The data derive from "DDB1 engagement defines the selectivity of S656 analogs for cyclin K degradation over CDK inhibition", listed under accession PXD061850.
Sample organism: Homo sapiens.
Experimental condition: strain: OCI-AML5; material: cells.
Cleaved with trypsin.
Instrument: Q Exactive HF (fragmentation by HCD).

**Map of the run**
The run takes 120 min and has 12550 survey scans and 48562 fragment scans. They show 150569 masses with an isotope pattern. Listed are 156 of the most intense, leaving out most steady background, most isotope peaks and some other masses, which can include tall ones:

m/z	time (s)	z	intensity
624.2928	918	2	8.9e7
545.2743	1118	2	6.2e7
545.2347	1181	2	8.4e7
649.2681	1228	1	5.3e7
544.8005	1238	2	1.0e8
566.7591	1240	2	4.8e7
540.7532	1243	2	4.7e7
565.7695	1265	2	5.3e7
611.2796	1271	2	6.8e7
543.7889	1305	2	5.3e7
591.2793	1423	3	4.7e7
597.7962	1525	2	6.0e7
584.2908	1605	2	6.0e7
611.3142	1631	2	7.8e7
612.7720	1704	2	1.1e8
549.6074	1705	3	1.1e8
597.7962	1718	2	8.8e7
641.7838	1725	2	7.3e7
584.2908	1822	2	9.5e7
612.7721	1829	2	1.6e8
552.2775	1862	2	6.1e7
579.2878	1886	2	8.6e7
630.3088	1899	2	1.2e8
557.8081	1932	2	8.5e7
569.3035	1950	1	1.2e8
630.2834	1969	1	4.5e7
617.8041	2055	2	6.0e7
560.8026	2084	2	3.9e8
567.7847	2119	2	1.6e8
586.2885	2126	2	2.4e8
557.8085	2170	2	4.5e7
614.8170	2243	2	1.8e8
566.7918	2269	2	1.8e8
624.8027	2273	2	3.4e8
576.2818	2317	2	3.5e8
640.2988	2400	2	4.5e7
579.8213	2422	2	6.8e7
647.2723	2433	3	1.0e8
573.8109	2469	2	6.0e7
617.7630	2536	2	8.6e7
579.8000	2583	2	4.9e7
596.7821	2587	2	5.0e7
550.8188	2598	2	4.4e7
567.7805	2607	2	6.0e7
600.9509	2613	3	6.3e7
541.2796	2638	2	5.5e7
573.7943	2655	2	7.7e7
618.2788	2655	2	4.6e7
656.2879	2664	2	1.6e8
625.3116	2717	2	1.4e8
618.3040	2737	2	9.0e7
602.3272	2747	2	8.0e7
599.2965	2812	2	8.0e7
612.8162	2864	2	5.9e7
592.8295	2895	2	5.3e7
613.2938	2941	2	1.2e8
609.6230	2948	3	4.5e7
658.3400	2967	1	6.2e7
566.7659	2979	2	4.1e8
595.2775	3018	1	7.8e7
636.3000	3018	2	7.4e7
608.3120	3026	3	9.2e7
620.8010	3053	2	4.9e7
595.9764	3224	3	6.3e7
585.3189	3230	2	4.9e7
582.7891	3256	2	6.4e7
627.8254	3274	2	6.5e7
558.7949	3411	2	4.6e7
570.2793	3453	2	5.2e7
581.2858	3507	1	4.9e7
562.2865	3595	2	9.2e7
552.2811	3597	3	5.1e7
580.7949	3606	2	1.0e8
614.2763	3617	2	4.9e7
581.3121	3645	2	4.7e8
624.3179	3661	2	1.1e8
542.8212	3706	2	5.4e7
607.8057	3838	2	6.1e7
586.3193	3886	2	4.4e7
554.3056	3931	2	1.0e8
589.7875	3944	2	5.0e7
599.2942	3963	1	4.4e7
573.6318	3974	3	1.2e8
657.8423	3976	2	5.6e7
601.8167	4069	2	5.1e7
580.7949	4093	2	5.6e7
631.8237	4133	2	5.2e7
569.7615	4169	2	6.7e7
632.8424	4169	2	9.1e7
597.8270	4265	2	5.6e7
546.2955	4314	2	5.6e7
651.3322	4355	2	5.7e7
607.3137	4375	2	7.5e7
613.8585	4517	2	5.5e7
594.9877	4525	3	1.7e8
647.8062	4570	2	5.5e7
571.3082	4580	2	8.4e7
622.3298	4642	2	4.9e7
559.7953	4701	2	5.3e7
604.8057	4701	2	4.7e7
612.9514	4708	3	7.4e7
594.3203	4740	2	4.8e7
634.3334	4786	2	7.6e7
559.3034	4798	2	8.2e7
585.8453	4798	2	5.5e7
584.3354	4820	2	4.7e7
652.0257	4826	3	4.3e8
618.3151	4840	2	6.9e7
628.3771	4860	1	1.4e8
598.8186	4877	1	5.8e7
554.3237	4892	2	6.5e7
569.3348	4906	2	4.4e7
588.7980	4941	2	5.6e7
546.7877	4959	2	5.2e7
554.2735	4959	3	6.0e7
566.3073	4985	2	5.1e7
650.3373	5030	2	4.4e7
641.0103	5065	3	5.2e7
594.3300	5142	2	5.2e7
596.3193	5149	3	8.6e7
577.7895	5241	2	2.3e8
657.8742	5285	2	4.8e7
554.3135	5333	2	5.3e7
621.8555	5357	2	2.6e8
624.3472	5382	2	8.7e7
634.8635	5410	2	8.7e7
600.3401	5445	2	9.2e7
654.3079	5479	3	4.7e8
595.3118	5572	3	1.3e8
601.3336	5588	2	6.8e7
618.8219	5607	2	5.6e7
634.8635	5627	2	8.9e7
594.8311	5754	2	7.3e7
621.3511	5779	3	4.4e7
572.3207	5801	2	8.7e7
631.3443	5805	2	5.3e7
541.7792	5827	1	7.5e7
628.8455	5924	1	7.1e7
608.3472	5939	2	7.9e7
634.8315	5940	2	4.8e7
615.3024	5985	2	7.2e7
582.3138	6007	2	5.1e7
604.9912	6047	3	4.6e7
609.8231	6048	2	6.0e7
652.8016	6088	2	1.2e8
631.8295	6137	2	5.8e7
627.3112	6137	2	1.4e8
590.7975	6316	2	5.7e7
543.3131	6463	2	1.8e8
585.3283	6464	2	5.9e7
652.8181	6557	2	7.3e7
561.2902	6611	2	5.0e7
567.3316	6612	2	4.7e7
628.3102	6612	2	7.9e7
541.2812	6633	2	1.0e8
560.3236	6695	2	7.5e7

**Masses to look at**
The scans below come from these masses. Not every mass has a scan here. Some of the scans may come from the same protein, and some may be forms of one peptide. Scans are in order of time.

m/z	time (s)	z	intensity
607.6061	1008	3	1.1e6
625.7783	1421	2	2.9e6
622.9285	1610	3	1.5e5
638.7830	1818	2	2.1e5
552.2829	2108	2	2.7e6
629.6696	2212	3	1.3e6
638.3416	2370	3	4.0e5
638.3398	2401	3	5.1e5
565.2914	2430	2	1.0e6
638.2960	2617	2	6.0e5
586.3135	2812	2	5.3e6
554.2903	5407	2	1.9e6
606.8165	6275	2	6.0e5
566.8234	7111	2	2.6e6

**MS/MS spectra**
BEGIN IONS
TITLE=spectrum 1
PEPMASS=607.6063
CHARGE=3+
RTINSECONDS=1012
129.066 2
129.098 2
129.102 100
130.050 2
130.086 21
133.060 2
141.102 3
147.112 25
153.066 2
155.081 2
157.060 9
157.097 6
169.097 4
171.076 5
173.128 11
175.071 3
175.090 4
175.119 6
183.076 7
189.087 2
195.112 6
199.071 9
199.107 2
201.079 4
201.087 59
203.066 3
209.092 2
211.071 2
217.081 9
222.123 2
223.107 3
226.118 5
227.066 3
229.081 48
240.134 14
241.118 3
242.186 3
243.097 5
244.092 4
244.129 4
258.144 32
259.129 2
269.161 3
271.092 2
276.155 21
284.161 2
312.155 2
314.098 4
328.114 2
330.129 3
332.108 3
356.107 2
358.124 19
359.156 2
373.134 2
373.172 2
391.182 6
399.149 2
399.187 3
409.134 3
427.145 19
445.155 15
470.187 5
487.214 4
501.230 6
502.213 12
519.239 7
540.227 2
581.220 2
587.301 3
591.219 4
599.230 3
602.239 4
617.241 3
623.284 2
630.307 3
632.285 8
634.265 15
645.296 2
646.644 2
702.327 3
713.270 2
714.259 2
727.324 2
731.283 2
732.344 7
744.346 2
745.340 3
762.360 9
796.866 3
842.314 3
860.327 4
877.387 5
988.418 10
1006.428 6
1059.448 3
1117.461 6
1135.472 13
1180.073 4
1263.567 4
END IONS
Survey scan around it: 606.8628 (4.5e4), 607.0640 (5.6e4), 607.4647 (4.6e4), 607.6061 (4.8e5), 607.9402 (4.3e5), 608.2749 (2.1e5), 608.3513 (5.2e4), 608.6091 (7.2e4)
Suggested sequence: (+26)-SDESIKEEDKDQDEK
Probability: 90%
Ions assigned: 129.102 -> y1-H2O | 201.087 -> a2 | 229.081 -> b2 | 258.144 -> y2-H2O | 147.112 -> y1 | 130.086 -> y1-NH3 | 276.155 -> y2 | 358.124 -> b3 | 427.145 -> b4-H2O | 634.265 -> y5 | 445.155 -> b4 | 1135.472 -> y9 | 502.213 -> y4-NH3 | 988.418 -> y8-H2O | 199.071 -> internal-ES-H2O | 762.360 -> y6 | 217.081 -> internal-ES | 632.285 -> y10(2+) | 519.239 -> y4 | 732.344 -> y12(2+) | 1117.461 -> y9-H2O | 391.182 -> y3 | 1006.428 -> y8 | 501.230 -> y4-H2O | 877.387 -> y7 | 314.098 -> internal-DES-H2O | 244.092 -> internal-DQ | 487.214 -> internal-DKDQ | 244.129 -> internal-DK | 1263.567 -> y10 | 332.108 -> internal-DES | 745.340 -> y6-NH3 | 1059.448 -> b9 | 796.866 -> y13(2+) | 330.129 -> a3 | 399.187 -> b7-H2O(2+) | 242.186 -> internal-IK | 617.241 -> y5-NH3 | 373.172 -> y3-H2O | 373.134 -> internal-QDE | 623.284 -> y10-H2O(2+) | 540.227 -> b5-H2O | 744.346 -> y6-H2O | 259.129 -> y2-NH3 | 359.156 -> internal-DKD | 211.071 -> b2-H2O | 189.087 -> internal-ES-CO

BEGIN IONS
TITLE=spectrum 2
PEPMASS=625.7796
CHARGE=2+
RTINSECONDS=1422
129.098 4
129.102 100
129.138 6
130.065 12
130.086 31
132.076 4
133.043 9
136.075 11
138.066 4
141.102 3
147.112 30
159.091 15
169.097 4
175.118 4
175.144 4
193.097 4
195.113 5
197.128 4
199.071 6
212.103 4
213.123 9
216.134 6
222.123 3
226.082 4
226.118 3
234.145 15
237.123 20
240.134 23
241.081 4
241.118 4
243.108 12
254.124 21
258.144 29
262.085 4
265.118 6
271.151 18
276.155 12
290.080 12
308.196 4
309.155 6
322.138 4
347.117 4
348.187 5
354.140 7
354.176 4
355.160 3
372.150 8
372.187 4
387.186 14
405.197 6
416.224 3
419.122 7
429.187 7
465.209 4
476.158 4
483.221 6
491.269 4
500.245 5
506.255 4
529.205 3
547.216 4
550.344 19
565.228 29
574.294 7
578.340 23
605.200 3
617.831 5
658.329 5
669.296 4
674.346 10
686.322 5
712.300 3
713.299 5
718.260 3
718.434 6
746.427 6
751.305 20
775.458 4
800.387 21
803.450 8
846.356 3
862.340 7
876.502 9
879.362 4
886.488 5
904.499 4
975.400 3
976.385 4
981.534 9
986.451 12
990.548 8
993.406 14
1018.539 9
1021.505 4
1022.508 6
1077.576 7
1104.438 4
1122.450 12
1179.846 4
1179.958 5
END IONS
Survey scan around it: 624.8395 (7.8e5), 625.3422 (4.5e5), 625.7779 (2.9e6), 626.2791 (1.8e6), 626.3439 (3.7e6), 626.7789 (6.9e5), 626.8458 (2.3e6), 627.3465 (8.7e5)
Suggested sequence: KENQWC(cam)EEK
Probability: 99%
Ions assigned: 129.102 -> y1-H2O | 130.086 -> y1-NH3 | 147.112 -> y1 | 258.144 -> b2 | 565.228 -> y4 | 240.134 -> b2-H2O | 751.305 -> y5 | 159.091 -> immonium W | 387.186 -> y3-H2O | 993.406 -> y7 | 1122.450 -> y8 | 276.155 -> y2 | 133.043 -> immonium C(cam) | 372.150 -> internal-ENQ | 419.122 -> internal-C(cam)EE | 354.140 -> internal-ENQ-H2O | 862.340 -> y6-NH3 | 429.187 -> internal-NQW | 483.221 -> b4-NH3 | 405.197 -> y3 | 500.245 -> b4 | 686.322 -> b5 | 658.329 -> a5 | 476.158 -> internal-WC(cam)E | 669.296 -> b5-NH3 | 879.362 -> y6 | 1104.438 -> b8 | 372.187 -> b3 | 241.118 -> b2-NH3 | 354.176 -> b3-H2O | 547.216 -> y4-H2O | 976.385 -> y7-NH3 | 605.200 -> internal-WC(cam)EE | 355.160 -> b3-NH3 | 846.356 -> b6 | 975.400 -> b7
Likely interfering peptide: NRPPLPAGTNSK/2 at m/z 626.34, with 234.145 -> y2 | 271.151 -> b2 | 348.187 -> y3 | 506.255 -> y5 | 578.340 -> b5 | 674.346 -> y7 | 746.427 -> b7 | 803.450 -> b8 | 904.499 -> b9 | 981.534 -> y10 | 1018.539 -> b10

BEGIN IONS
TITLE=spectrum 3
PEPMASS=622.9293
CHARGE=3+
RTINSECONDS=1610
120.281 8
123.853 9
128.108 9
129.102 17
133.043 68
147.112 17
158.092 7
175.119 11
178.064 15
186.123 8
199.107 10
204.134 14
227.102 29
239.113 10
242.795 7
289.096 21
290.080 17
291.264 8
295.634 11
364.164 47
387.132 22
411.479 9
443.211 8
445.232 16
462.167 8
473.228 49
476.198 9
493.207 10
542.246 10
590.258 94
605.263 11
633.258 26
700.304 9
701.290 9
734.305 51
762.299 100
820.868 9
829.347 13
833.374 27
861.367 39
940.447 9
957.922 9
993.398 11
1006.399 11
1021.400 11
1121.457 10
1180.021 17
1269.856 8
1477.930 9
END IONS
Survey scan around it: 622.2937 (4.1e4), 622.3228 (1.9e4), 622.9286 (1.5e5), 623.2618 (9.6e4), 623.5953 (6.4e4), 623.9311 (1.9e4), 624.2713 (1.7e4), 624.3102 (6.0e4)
Suggested sequence: RC(cam)GVC(cam)EVC(cam)QQPEC(cam)GK
Probability: 99%
Ions assigned: 762.299 -> b6 | 590.258 -> y5 | 133.043 -> immonium C(cam) | 734.305 -> a6 | 473.228 -> b4 | 364.164 -> y3 | 861.367 -> b7 | 227.102 -> internal-PE | 833.374 -> a7 | 633.258 -> b5 | 387.132 -> internal-PEC(cam) | 289.096 -> internal-C(cam)Q | 129.102 -> y1-H2O | 290.080 -> internal-C(cam)E | 147.112 -> y1 | 445.232 -> a4 | 204.134 -> y2 | 829.347 -> y7-NH3 | 1021.400 -> b8 | 295.634 -> y5(2+) | 1006.399 -> y8 | 993.398 -> a8 | 605.263 -> a5 | 493.207 -> y4 | 199.107 -> internal-PE-CO | 701.290 -> y6-NH3 | 700.304 -> y6-H2O | 186.123 -> y2-H2O

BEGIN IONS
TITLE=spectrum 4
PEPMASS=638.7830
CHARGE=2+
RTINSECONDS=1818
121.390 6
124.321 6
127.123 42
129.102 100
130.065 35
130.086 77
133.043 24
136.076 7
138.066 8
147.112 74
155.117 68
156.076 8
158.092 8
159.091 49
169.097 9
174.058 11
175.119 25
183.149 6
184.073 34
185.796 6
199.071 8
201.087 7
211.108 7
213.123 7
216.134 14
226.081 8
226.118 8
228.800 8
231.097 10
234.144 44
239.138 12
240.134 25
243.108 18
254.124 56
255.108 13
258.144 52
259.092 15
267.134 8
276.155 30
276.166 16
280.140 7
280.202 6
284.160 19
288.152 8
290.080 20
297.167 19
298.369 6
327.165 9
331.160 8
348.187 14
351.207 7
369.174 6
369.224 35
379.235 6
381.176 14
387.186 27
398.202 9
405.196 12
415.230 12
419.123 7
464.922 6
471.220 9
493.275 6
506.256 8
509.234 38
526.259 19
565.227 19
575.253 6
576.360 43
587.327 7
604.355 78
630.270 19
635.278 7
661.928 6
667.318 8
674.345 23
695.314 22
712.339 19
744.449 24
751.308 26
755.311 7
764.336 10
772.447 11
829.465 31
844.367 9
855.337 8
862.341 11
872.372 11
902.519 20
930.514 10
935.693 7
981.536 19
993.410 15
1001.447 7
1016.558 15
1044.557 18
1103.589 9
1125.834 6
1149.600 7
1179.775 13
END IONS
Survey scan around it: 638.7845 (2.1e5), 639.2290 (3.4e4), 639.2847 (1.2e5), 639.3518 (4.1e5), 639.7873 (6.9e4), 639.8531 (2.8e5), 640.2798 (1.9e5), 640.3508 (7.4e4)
Relative to scan 2, this peptide measures about 26.01 Da heavier. Shared peaks include that scan's y1, y2, y3, y4, y5 and y7. Shifted by that mass: scan 2's b3 to 398.202, b4 to 526.259, b5 to 712.339, b6 to 872.372.
Suggested sequence: (+26)-KENQWC(cam)EEK
Probability: 85%
Ions assigned: 129.102 -> y1-H2O | 130.086 -> y1-NH3 | 147.112 -> y1 | 155.117 -> b1 | 258.144 -> y2-H2O | 159.091 -> immonium W | 127.123 -> a1 | 509.234 -> b4-NH3 | 276.155 -> y2 | 387.186 -> y3-H2O | 751.308 -> y5 | 133.043 -> immonium C(cam) | 695.314 -> b5-NH3 | 284.160 -> b2 | 565.227 -> y4 | 712.339 -> b5 | 630.270 -> precursor-NH3(2+) | 526.259 -> b4 | 993.410 -> y7 | 381.176 -> b3-NH3 | 405.196 -> y3 | 872.372 -> b6 | 862.341 -> y6-NH3 | 398.202 -> b3 | 855.337 -> b6-NH3 | 267.134 -> b2-NH3 | 419.123 -> internal-C(cam)EE

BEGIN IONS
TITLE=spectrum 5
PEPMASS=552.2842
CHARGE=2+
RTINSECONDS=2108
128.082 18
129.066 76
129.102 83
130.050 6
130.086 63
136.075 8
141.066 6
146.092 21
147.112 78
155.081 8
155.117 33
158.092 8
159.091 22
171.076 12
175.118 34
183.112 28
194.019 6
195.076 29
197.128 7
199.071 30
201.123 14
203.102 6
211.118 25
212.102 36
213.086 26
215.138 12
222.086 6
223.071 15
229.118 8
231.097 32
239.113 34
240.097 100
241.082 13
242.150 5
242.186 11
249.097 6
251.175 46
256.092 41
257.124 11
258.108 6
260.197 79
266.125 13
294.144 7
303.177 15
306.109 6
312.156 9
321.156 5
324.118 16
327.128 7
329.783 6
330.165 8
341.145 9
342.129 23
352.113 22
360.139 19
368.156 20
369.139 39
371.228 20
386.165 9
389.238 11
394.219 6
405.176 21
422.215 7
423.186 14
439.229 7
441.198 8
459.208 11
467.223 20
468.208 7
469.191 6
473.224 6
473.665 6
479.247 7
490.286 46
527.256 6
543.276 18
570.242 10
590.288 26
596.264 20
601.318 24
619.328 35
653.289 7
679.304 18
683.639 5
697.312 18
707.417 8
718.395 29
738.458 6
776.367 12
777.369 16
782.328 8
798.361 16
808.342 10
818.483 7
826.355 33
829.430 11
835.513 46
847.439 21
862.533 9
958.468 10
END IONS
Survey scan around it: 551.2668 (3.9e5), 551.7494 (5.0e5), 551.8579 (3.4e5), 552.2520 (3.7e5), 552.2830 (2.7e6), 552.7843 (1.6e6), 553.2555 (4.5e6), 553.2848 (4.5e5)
Suggested sequence: QQEVETELK
Probability: 99%
Ions assigned: 240.097 -> b2-NH3 | 129.102 -> y1-H2O | 260.197 -> y2 | 147.112 -> y1 | 130.086 -> y1-NH3 | 490.286 -> y4 | 369.139 -> b3-NH3 | 619.328 -> y5 | 239.113 -> b2-H2O | 826.355 -> b7-H2O | 718.395 -> y6 | 601.318 -> y5-H2O | 342.129 -> internal-ETE-H2O | 847.439 -> y7 | 596.264 -> b5-H2O | 371.228 -> y3-H2O | 368.156 -> b3-H2O | 467.223 -> b4-H2O | 360.139 -> internal-ETE | 697.312 -> b6-H2O | 543.276 -> precursor-H2O(2+) | 389.238 -> y3 | 257.124 -> b2 | 242.186 -> y2-H2O | 829.430 -> y7-H2O | 459.208 -> internal-EVET | 958.468 -> y8-NH3 | 312.156 -> internal-VET-H2O | 386.165 -> b3 | 330.165 -> internal-VET | 479.247 -> y8-H2O(2+) | 468.208 -> b4-NH3 | 473.224 -> internal-ETEL

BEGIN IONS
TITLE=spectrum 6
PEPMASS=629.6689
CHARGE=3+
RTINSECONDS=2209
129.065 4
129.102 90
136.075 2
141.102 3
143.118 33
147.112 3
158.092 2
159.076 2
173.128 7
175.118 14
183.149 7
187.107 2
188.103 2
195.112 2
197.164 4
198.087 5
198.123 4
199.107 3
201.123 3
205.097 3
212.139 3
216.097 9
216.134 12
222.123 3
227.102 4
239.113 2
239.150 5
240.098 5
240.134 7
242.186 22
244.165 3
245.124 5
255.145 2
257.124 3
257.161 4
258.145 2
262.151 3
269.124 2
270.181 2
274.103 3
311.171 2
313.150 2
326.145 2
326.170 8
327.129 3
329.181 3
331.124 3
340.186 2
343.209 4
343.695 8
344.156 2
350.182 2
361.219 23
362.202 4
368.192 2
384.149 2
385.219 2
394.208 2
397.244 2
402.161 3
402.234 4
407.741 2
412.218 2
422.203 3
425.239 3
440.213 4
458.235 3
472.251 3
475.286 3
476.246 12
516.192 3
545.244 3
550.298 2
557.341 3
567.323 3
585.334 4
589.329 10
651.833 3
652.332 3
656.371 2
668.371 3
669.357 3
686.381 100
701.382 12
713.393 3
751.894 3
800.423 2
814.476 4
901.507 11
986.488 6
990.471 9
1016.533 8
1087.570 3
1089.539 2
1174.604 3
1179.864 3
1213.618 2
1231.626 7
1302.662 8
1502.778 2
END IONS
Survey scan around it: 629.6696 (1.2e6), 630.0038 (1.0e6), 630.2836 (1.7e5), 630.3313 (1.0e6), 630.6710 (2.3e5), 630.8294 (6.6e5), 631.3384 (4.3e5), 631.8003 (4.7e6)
Suggested sequence: KQQSIAGSADSKPIDVSR
Probability: 99%
Ions assigned: 686.381 -> y6 | 361.219 -> y3 | 175.118 -> y1 | 476.246 -> y4 | 216.134 -> internal-SK | 901.507 -> y8 | 589.329 -> y5 | 216.097 -> internal-QS | 326.170 -> internal-PID | 1302.662 -> y13 | 1016.533 -> y9 | 343.695 -> y6(2+) | 1231.626 -> y12 | 240.134 -> b2-NH3 | 173.128 -> internal-SI-CO | 986.488 -> b10 | 239.150 -> b2-H2O | 198.087 -> internal-QS-H2O | 245.124 -> y2-NH3 | 129.065 -> internal-AG | 343.209 -> y3-H2O | 198.123 -> internal-SK-H2O | 257.161 -> b2 | 814.476 -> y7 | 585.334 -> b5 | 329.181 -> internal-QSI | 201.123 -> internal-SI | 1087.570 -> y10 | 262.151 -> y2 | 652.332 -> y13(2+)+i | 257.124 -> internal-QQ | 472.251 -> b4 | 331.124 -> internal-GSAD | 669.357 -> y6-NH3 | 458.235 -> y4-H2O | 1174.604 -> y11 | 668.371 -> y6-H2O | 651.833 -> y13(2+) | 425.239 -> internal-PIDV | 751.894 -> y15(2+) | 713.393 -> b7 | 567.323 -> b5-H2O | 557.341 -> a5 | 274.103 -> internal-SAD | 326.145 -> internal-QQS-H2O | 368.192 -> b3-NH3 | 407.741 -> y7(2+) | 159.076 -> internal-SA | 311.171 -> internal-QSI-H2O | 158.092 -> y1-NH3 | 1502.778 -> y15 | 187.107 -> internal-VS | 1213.618 -> y12-H2O | 656.371 -> b6 | 800.423 -> b8 | 385.219 -> b3 | 188.103 -> internal-QS-CO | 344.156 -> internal-QQS

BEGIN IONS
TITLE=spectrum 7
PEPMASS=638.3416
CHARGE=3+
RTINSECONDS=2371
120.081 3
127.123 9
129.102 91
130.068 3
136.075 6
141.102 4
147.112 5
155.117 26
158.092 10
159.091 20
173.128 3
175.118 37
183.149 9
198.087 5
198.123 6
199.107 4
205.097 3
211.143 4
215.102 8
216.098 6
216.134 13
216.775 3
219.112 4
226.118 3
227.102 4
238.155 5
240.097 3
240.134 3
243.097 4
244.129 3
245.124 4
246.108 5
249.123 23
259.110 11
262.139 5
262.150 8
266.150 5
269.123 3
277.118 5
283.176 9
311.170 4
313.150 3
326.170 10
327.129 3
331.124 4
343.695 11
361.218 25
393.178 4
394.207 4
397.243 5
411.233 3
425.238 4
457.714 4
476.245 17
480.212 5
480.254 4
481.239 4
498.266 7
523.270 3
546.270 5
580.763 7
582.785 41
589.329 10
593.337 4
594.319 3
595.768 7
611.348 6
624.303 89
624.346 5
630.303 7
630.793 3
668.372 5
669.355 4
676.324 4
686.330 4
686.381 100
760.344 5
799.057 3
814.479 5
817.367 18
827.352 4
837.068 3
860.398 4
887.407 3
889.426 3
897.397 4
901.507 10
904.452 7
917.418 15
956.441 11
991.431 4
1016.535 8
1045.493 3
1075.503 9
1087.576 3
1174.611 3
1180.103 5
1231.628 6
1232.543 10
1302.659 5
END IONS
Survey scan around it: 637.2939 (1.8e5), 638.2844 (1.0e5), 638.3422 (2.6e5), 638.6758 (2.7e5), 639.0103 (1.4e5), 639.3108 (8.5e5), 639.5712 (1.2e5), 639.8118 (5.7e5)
Relative to scan 6, this peptide measures about 26.02 Da heavier. The peaks in common include that scan's y6(2+), y7, y8, y9, y10, y11, y12 and y13. Moved by the same mass: scan 6's b2 to 283.176, b3 to 411.233, b4 to 498.266, b5 to 611.348.
Suggested sequence: (+26)-KQQSIAGSADSKPIDVSR
Probability: 90%
Ions assigned: 686.381 -> y6 | 175.118 -> y1 | 155.117 -> b1 | 361.218 -> y3 | 476.245 -> y4 | 343.695 -> y6(2+) | 901.507 -> y8 | 158.092 -> y1-NH3 | 326.170 -> internal-PID | 589.329 -> y5 | 283.176 -> b2 | 127.123 -> a1 | 262.150 -> y2 | 1016.535 -> y9 | 498.266 -> b4 | 611.348 -> b5 | 1231.628 -> y12 | 216.098 -> internal-AGS | 668.372 -> y6-H2O | 266.150 -> b2-NH3 | 198.087 -> internal-AGS-H2O | 814.479 -> y7 | 1302.659 -> y13 | 245.124 -> y2-NH3 | 593.337 -> b5-H2O | 425.238 -> internal-PIDV | 481.239 -> b4-NH3 | 331.124 -> internal-GSAD | 480.254 -> b4-H2O | 669.355 -> y6-NH3 | 394.207 -> b3-NH3 | 411.233 -> b3 | 594.319 -> b5-NH3 | 1174.611 -> y11 | 1087.576 -> y10

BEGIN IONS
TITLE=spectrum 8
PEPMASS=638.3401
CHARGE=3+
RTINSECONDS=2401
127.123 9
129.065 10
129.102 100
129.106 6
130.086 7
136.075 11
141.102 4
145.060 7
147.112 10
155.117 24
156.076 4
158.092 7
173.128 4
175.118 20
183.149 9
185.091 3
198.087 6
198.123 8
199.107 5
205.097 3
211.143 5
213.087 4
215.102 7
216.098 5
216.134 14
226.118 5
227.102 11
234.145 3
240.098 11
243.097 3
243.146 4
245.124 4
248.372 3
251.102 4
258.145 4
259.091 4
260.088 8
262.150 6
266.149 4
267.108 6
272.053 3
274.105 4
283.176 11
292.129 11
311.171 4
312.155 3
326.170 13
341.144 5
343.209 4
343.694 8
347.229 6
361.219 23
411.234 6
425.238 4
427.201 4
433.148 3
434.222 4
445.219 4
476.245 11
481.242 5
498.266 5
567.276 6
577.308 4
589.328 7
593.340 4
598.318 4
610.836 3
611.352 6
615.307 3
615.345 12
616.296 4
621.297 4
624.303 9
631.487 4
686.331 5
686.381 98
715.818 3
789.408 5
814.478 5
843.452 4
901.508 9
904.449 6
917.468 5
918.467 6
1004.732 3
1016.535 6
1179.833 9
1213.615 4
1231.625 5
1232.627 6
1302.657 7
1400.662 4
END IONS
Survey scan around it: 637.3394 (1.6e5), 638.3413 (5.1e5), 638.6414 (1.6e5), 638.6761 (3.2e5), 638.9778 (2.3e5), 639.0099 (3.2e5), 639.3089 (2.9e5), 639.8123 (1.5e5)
The same precursor as scan 7. The peaks in common include that scan's y5, y6, y6(2+), y7, y8, y9, y12 and y13.
Suggested sequence: (+26)-KQQSIAGSADSKPIDVSR
Probability: 90%
Ions assigned: 686.381 -> y6 | 155.117 -> b1 | 361.219 -> y3 | 175.118 -> y1 | 326.170 -> internal-PID | 476.245 -> y4 | 283.176 -> b2 | 127.123 -> a1 | 901.508 -> y8 | 343.694 -> y6(2+) | 589.328 -> y5 | 158.092 -> y1-NH3 | 1302.657 -> y13 | 198.087 -> internal-AGS-H2O | 1232.627 -> y12+i | 411.234 -> b3 | 611.352 -> b5 | 1016.535 -> y9 | 262.150 -> y2 | 1231.625 -> y12 | 498.266 -> b4 | 814.478 -> y7 | 481.242 -> b4-NH3 | 216.098 -> internal-AGS | 266.149 -> b2-NH3 | 245.124 -> y2-NH3 | 425.238 -> internal-PIDV | 593.340 -> b5-H2O | 1213.615 -> y12-H2O | 274.105 -> internal-SAD | 343.209 -> y3-H2O

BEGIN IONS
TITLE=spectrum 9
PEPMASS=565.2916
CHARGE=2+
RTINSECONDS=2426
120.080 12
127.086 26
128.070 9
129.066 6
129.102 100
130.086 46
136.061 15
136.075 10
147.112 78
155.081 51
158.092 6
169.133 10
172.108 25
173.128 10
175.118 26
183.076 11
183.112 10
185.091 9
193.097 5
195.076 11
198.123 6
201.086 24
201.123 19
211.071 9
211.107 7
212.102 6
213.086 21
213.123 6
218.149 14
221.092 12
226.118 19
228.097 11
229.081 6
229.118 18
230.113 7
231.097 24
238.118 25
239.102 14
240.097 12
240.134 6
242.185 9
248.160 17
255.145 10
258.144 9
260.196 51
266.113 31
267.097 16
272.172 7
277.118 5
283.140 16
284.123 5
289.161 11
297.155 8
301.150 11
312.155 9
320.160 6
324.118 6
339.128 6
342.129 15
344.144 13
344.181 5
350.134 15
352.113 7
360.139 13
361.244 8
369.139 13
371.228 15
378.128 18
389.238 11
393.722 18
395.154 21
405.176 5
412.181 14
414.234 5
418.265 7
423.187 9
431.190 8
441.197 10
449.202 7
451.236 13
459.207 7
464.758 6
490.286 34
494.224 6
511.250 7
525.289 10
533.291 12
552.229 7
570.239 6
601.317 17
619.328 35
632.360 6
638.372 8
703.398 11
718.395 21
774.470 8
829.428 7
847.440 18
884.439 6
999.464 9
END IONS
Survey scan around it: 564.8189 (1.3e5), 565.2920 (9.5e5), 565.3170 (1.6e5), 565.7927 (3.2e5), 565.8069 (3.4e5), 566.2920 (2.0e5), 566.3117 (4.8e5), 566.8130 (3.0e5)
Against scan 5, the neutral mass is about 26.01 Da heavier. The peaks in common include scan 5's y1, y2, y3, y4, y5, y6 and y7. Moved by the same mass: scan 5's b2 to 283.140, b3 to 412.181.
Suggested sequence: (+26)-QQEVETELK
Probability: 90%
Ions assigned: 129.102 -> y1-H2O | 147.112 -> y1 | 155.081 -> b1 | 260.196 -> y2 | 130.086 -> y1-NH3 | 619.328 -> y5 | 490.286 -> y4 | 266.113 -> b2-NH3 | 127.086 -> a1 | 395.154 -> b3-NH3 | 718.395 -> y6 | 847.440 -> y7 | 601.317 -> y5-H2O | 283.140 -> b2 | 342.129 -> internal-ETE-H2O | 371.228 -> y3-H2O | 412.181 -> b3 | 360.139 -> internal-ETE | 389.238 -> y3 | 255.145 -> a2 | 242.185 -> y2-H2O | 829.428 -> y7-H2O | 511.250 -> b4 | 459.207 -> internal-EVET | 494.224 -> b4-NH3 | 344.181 -> internal-TEL

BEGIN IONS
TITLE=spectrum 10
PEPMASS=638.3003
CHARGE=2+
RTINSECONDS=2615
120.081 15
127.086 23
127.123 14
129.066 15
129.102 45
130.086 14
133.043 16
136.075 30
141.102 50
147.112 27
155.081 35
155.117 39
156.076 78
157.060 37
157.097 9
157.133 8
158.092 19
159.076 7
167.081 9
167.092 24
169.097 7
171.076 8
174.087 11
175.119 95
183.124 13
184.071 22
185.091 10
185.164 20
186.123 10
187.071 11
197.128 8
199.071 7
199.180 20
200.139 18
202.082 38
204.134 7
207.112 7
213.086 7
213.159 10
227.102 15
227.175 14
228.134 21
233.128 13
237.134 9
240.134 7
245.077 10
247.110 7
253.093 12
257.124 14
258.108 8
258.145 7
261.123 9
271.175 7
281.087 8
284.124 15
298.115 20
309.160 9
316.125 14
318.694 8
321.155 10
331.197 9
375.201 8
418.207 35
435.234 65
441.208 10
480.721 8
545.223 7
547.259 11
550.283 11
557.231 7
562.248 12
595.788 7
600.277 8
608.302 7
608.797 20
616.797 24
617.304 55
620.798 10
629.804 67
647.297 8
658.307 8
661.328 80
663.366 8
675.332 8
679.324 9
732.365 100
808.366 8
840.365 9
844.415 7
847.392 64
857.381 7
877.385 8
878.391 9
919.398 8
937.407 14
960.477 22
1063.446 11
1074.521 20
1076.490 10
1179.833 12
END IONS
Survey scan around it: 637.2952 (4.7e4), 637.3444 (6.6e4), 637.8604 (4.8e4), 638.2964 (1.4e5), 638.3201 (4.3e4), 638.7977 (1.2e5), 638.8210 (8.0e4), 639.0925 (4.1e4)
Suggested sequence: (cam)-GSNLDAPEPYR
Probability: 70%
Ions assigned: 732.365 -> y6 | 175.119 -> y1 | 661.328 -> y5 | 435.234 -> y3 | 847.392 -> y7 | 202.082 -> b2 | 418.207 -> y3-NH3 | 136.075 -> immonium Y | 184.071 -> b2-H2O | 960.477 -> y8 | 1074.521 -> y9 | 298.115 -> b3-H2O | 158.092 -> y1-NH3 | 284.124 -> internal-DAP | 316.125 -> b3 | 174.087 -> a2 | 321.155 -> y2-NH3

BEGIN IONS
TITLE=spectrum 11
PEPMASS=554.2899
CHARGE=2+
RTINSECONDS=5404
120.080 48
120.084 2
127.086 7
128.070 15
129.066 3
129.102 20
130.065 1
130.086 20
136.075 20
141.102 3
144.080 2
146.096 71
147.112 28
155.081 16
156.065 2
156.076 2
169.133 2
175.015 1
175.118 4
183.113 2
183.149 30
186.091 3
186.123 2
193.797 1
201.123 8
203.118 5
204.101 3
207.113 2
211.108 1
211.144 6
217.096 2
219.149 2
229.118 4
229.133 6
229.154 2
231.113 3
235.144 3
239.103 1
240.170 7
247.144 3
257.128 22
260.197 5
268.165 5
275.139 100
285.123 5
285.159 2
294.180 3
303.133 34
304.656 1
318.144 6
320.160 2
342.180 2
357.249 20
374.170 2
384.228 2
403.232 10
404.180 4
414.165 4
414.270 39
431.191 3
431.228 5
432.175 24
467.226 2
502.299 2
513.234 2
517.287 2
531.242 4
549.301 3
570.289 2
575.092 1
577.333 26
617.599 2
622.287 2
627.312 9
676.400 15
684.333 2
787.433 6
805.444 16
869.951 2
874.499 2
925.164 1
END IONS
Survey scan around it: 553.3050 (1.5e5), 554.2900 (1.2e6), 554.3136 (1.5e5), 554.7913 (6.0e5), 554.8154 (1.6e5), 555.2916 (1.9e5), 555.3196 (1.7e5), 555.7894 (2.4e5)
Suggested sequence: (+26)-EFEVYGPIK
Probability: 85%
Ions assigned: 275.139 -> a2 | 120.080 -> immonium F | 414.270 -> y4 | 303.133 -> b2 | 183.149 -> internal-PI-CO | 147.112 -> y1 | 577.333 -> y5 | 432.175 -> b3 | 136.075 -> immonium Y | 130.086 -> y1-NH3 | 357.249 -> y3 | 129.102 -> y1-H2O | 805.444 -> y7 | 155.081 -> internal-GP | 128.070 -> a1 | 676.400 -> y6 | 201.123 -> internal-EV-CO | 127.086 -> internal-GP-CO | 787.433 -> y7-H2O | 318.144 -> internal-YGP | 211.144 -> internal-PI | 285.123 -> b2-H2O | 268.165 -> internal-GPI | 260.197 -> y2 | 431.228 -> internal-YGPI | 414.165 -> b3-H2O | 404.180 -> a3 | 531.242 -> b4 | 229.118 -> internal-EV | 320.160 -> internal-VYG | 513.234 -> b4-H2O | 156.065 -> b1 | 211.108 -> internal-EV-H2O

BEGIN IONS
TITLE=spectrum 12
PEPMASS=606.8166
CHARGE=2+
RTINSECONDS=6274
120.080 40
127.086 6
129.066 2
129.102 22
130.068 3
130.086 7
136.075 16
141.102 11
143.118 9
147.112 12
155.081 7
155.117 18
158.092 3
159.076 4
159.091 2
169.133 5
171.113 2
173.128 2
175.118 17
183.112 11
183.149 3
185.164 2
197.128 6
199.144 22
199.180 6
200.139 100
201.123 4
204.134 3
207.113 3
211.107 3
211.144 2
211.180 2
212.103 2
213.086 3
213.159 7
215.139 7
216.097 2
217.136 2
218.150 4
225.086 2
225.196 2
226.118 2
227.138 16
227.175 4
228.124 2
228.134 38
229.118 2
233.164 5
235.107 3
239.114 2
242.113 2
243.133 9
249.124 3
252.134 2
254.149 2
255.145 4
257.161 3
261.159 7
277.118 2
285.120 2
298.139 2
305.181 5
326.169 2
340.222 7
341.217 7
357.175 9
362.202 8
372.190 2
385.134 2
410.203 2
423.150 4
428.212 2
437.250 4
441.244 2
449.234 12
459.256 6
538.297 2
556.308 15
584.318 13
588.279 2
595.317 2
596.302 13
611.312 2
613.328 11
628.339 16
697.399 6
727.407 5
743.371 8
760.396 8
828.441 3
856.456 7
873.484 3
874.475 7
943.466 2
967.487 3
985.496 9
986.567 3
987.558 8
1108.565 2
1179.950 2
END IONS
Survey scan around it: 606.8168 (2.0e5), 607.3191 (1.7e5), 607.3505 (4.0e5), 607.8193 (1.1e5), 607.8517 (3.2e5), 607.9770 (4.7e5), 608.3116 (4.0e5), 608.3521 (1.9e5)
Suggested sequence: NIELFFSGSAK
Probability: 99%
Ions assigned: 200.139 -> a2 | 120.080 -> immonium F | 228.134 -> b2 | 129.102 -> y1-H2O | 596.302 -> y6 | 147.112 -> y1 | 449.234 -> y5 | 357.175 -> b3 | 985.496 -> y9 | 743.371 -> y7 | 362.202 -> y4 | 130.086 -> y1-NH3 | 856.456 -> y8 | 305.181 -> y3 | 218.150 -> y2 | 201.123 -> y2-NH3 | 967.487 -> y9-H2O | 211.107 -> b2-NH3 | 216.097 -> internal-GSA | 372.190 -> y7(2+)

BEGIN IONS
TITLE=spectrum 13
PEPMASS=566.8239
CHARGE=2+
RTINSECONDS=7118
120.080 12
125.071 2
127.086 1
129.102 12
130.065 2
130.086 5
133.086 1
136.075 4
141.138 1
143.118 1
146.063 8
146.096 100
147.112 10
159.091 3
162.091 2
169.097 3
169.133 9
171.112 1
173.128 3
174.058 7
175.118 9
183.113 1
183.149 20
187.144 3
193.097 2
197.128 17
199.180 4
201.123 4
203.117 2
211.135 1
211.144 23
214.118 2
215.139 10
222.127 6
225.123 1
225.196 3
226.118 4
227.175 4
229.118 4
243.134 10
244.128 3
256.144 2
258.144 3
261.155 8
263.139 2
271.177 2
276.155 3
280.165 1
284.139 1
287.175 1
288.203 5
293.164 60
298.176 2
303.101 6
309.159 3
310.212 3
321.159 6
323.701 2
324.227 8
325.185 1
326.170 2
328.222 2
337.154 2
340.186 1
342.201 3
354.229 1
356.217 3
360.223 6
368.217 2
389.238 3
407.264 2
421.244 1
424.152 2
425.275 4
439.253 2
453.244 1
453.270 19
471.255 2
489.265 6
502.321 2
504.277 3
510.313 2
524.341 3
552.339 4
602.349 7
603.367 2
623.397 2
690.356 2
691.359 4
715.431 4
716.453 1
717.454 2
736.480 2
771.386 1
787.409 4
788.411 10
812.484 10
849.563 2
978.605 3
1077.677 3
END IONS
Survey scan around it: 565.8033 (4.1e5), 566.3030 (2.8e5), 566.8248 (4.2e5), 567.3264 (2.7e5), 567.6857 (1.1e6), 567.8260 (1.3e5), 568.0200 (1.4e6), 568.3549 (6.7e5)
Suggested sequence: (+26)-FFPLIEVNK
Probability: 75%
Ions assigned: 146.096 -> a1 | 293.164 -> a2 | 211.144 -> internal-PL | 183.149 -> internal-PL-CO | 453.270 -> internal-PLIE | 129.102 -> y1-H2O | 120.080 -> immonium F | 243.134 -> internal-IE | 215.139 -> internal-IE-CO | 147.112 -> y1 | 812.484 -> y7 | 261.155 -> y2 | 324.227 -> internal-PLI | 602.349 -> y5 | 489.265 -> y4 | 321.159 -> b2 | 360.223 -> y3 | 130.086 -> y1-NH3 | 201.123 -> internal-EV-CO | 199.180 -> internal-LI-CO | 229.118 -> internal-EV | 552.339 -> internal-PLIEV | 227.175 -> internal-LI | 715.431 -> y6 | 356.217 -> internal-LIE | 244.128 -> y2-NH3 | 342.201 -> internal-IEV | 214.118 -> internal-VN | 471.255 -> y4-H2O | 225.123 -> internal-IE-H2O

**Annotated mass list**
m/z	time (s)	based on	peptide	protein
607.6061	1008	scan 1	(+26)-SDESIKEEDKDQDEK	DNMT1
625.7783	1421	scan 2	KENQWC(cam)EEK	SKP1
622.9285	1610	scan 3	RC(cam)GVC(cam)EVC(cam)QQPEC(cam)GK	DNMT1
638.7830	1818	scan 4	(+26)-KENQWC(cam)EEK	SKP1
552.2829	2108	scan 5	QQEVETELK	SNRNP70
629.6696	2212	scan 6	KQQSIAGSADSKPIDVSR	AIMP1
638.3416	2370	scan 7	(+26)-KQQSIAGSADSKPIDVSR	AIMP1
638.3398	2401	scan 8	(+26)-KQQSIAGSADSKPIDVSR	AIMP1
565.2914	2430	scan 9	(+26)-QQEVETELK	SNRNP70
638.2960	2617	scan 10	(cam)-GSNLDAPEPYR (uncertain)	DNMT1, if the peptide is right
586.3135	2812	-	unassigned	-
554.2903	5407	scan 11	(+26)-EFEVYGPIK	SNRNP70
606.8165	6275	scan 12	NIELFFSGSAK	DNMT1
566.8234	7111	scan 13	(+26)-FFPLIEVNK (uncertain)	RPA1, if the peptide is right

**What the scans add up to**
- Scans 1, 3 and 12: 3 peptides of DNA (cytosine-5)-methyltransferase 1 (DNMT1, P26358). These scans cover residues 189-203, 430-440 and 652-666 of its 1616 residues. Scan 10 may belong here too.
- Scans 5, 9 and 11: 2 peptides of U1 small nuclear ribonucleoprotein 70 kDa (SNRNP70, P08621). These scans cover residues 79-87 and 122-130 of its 437 residues.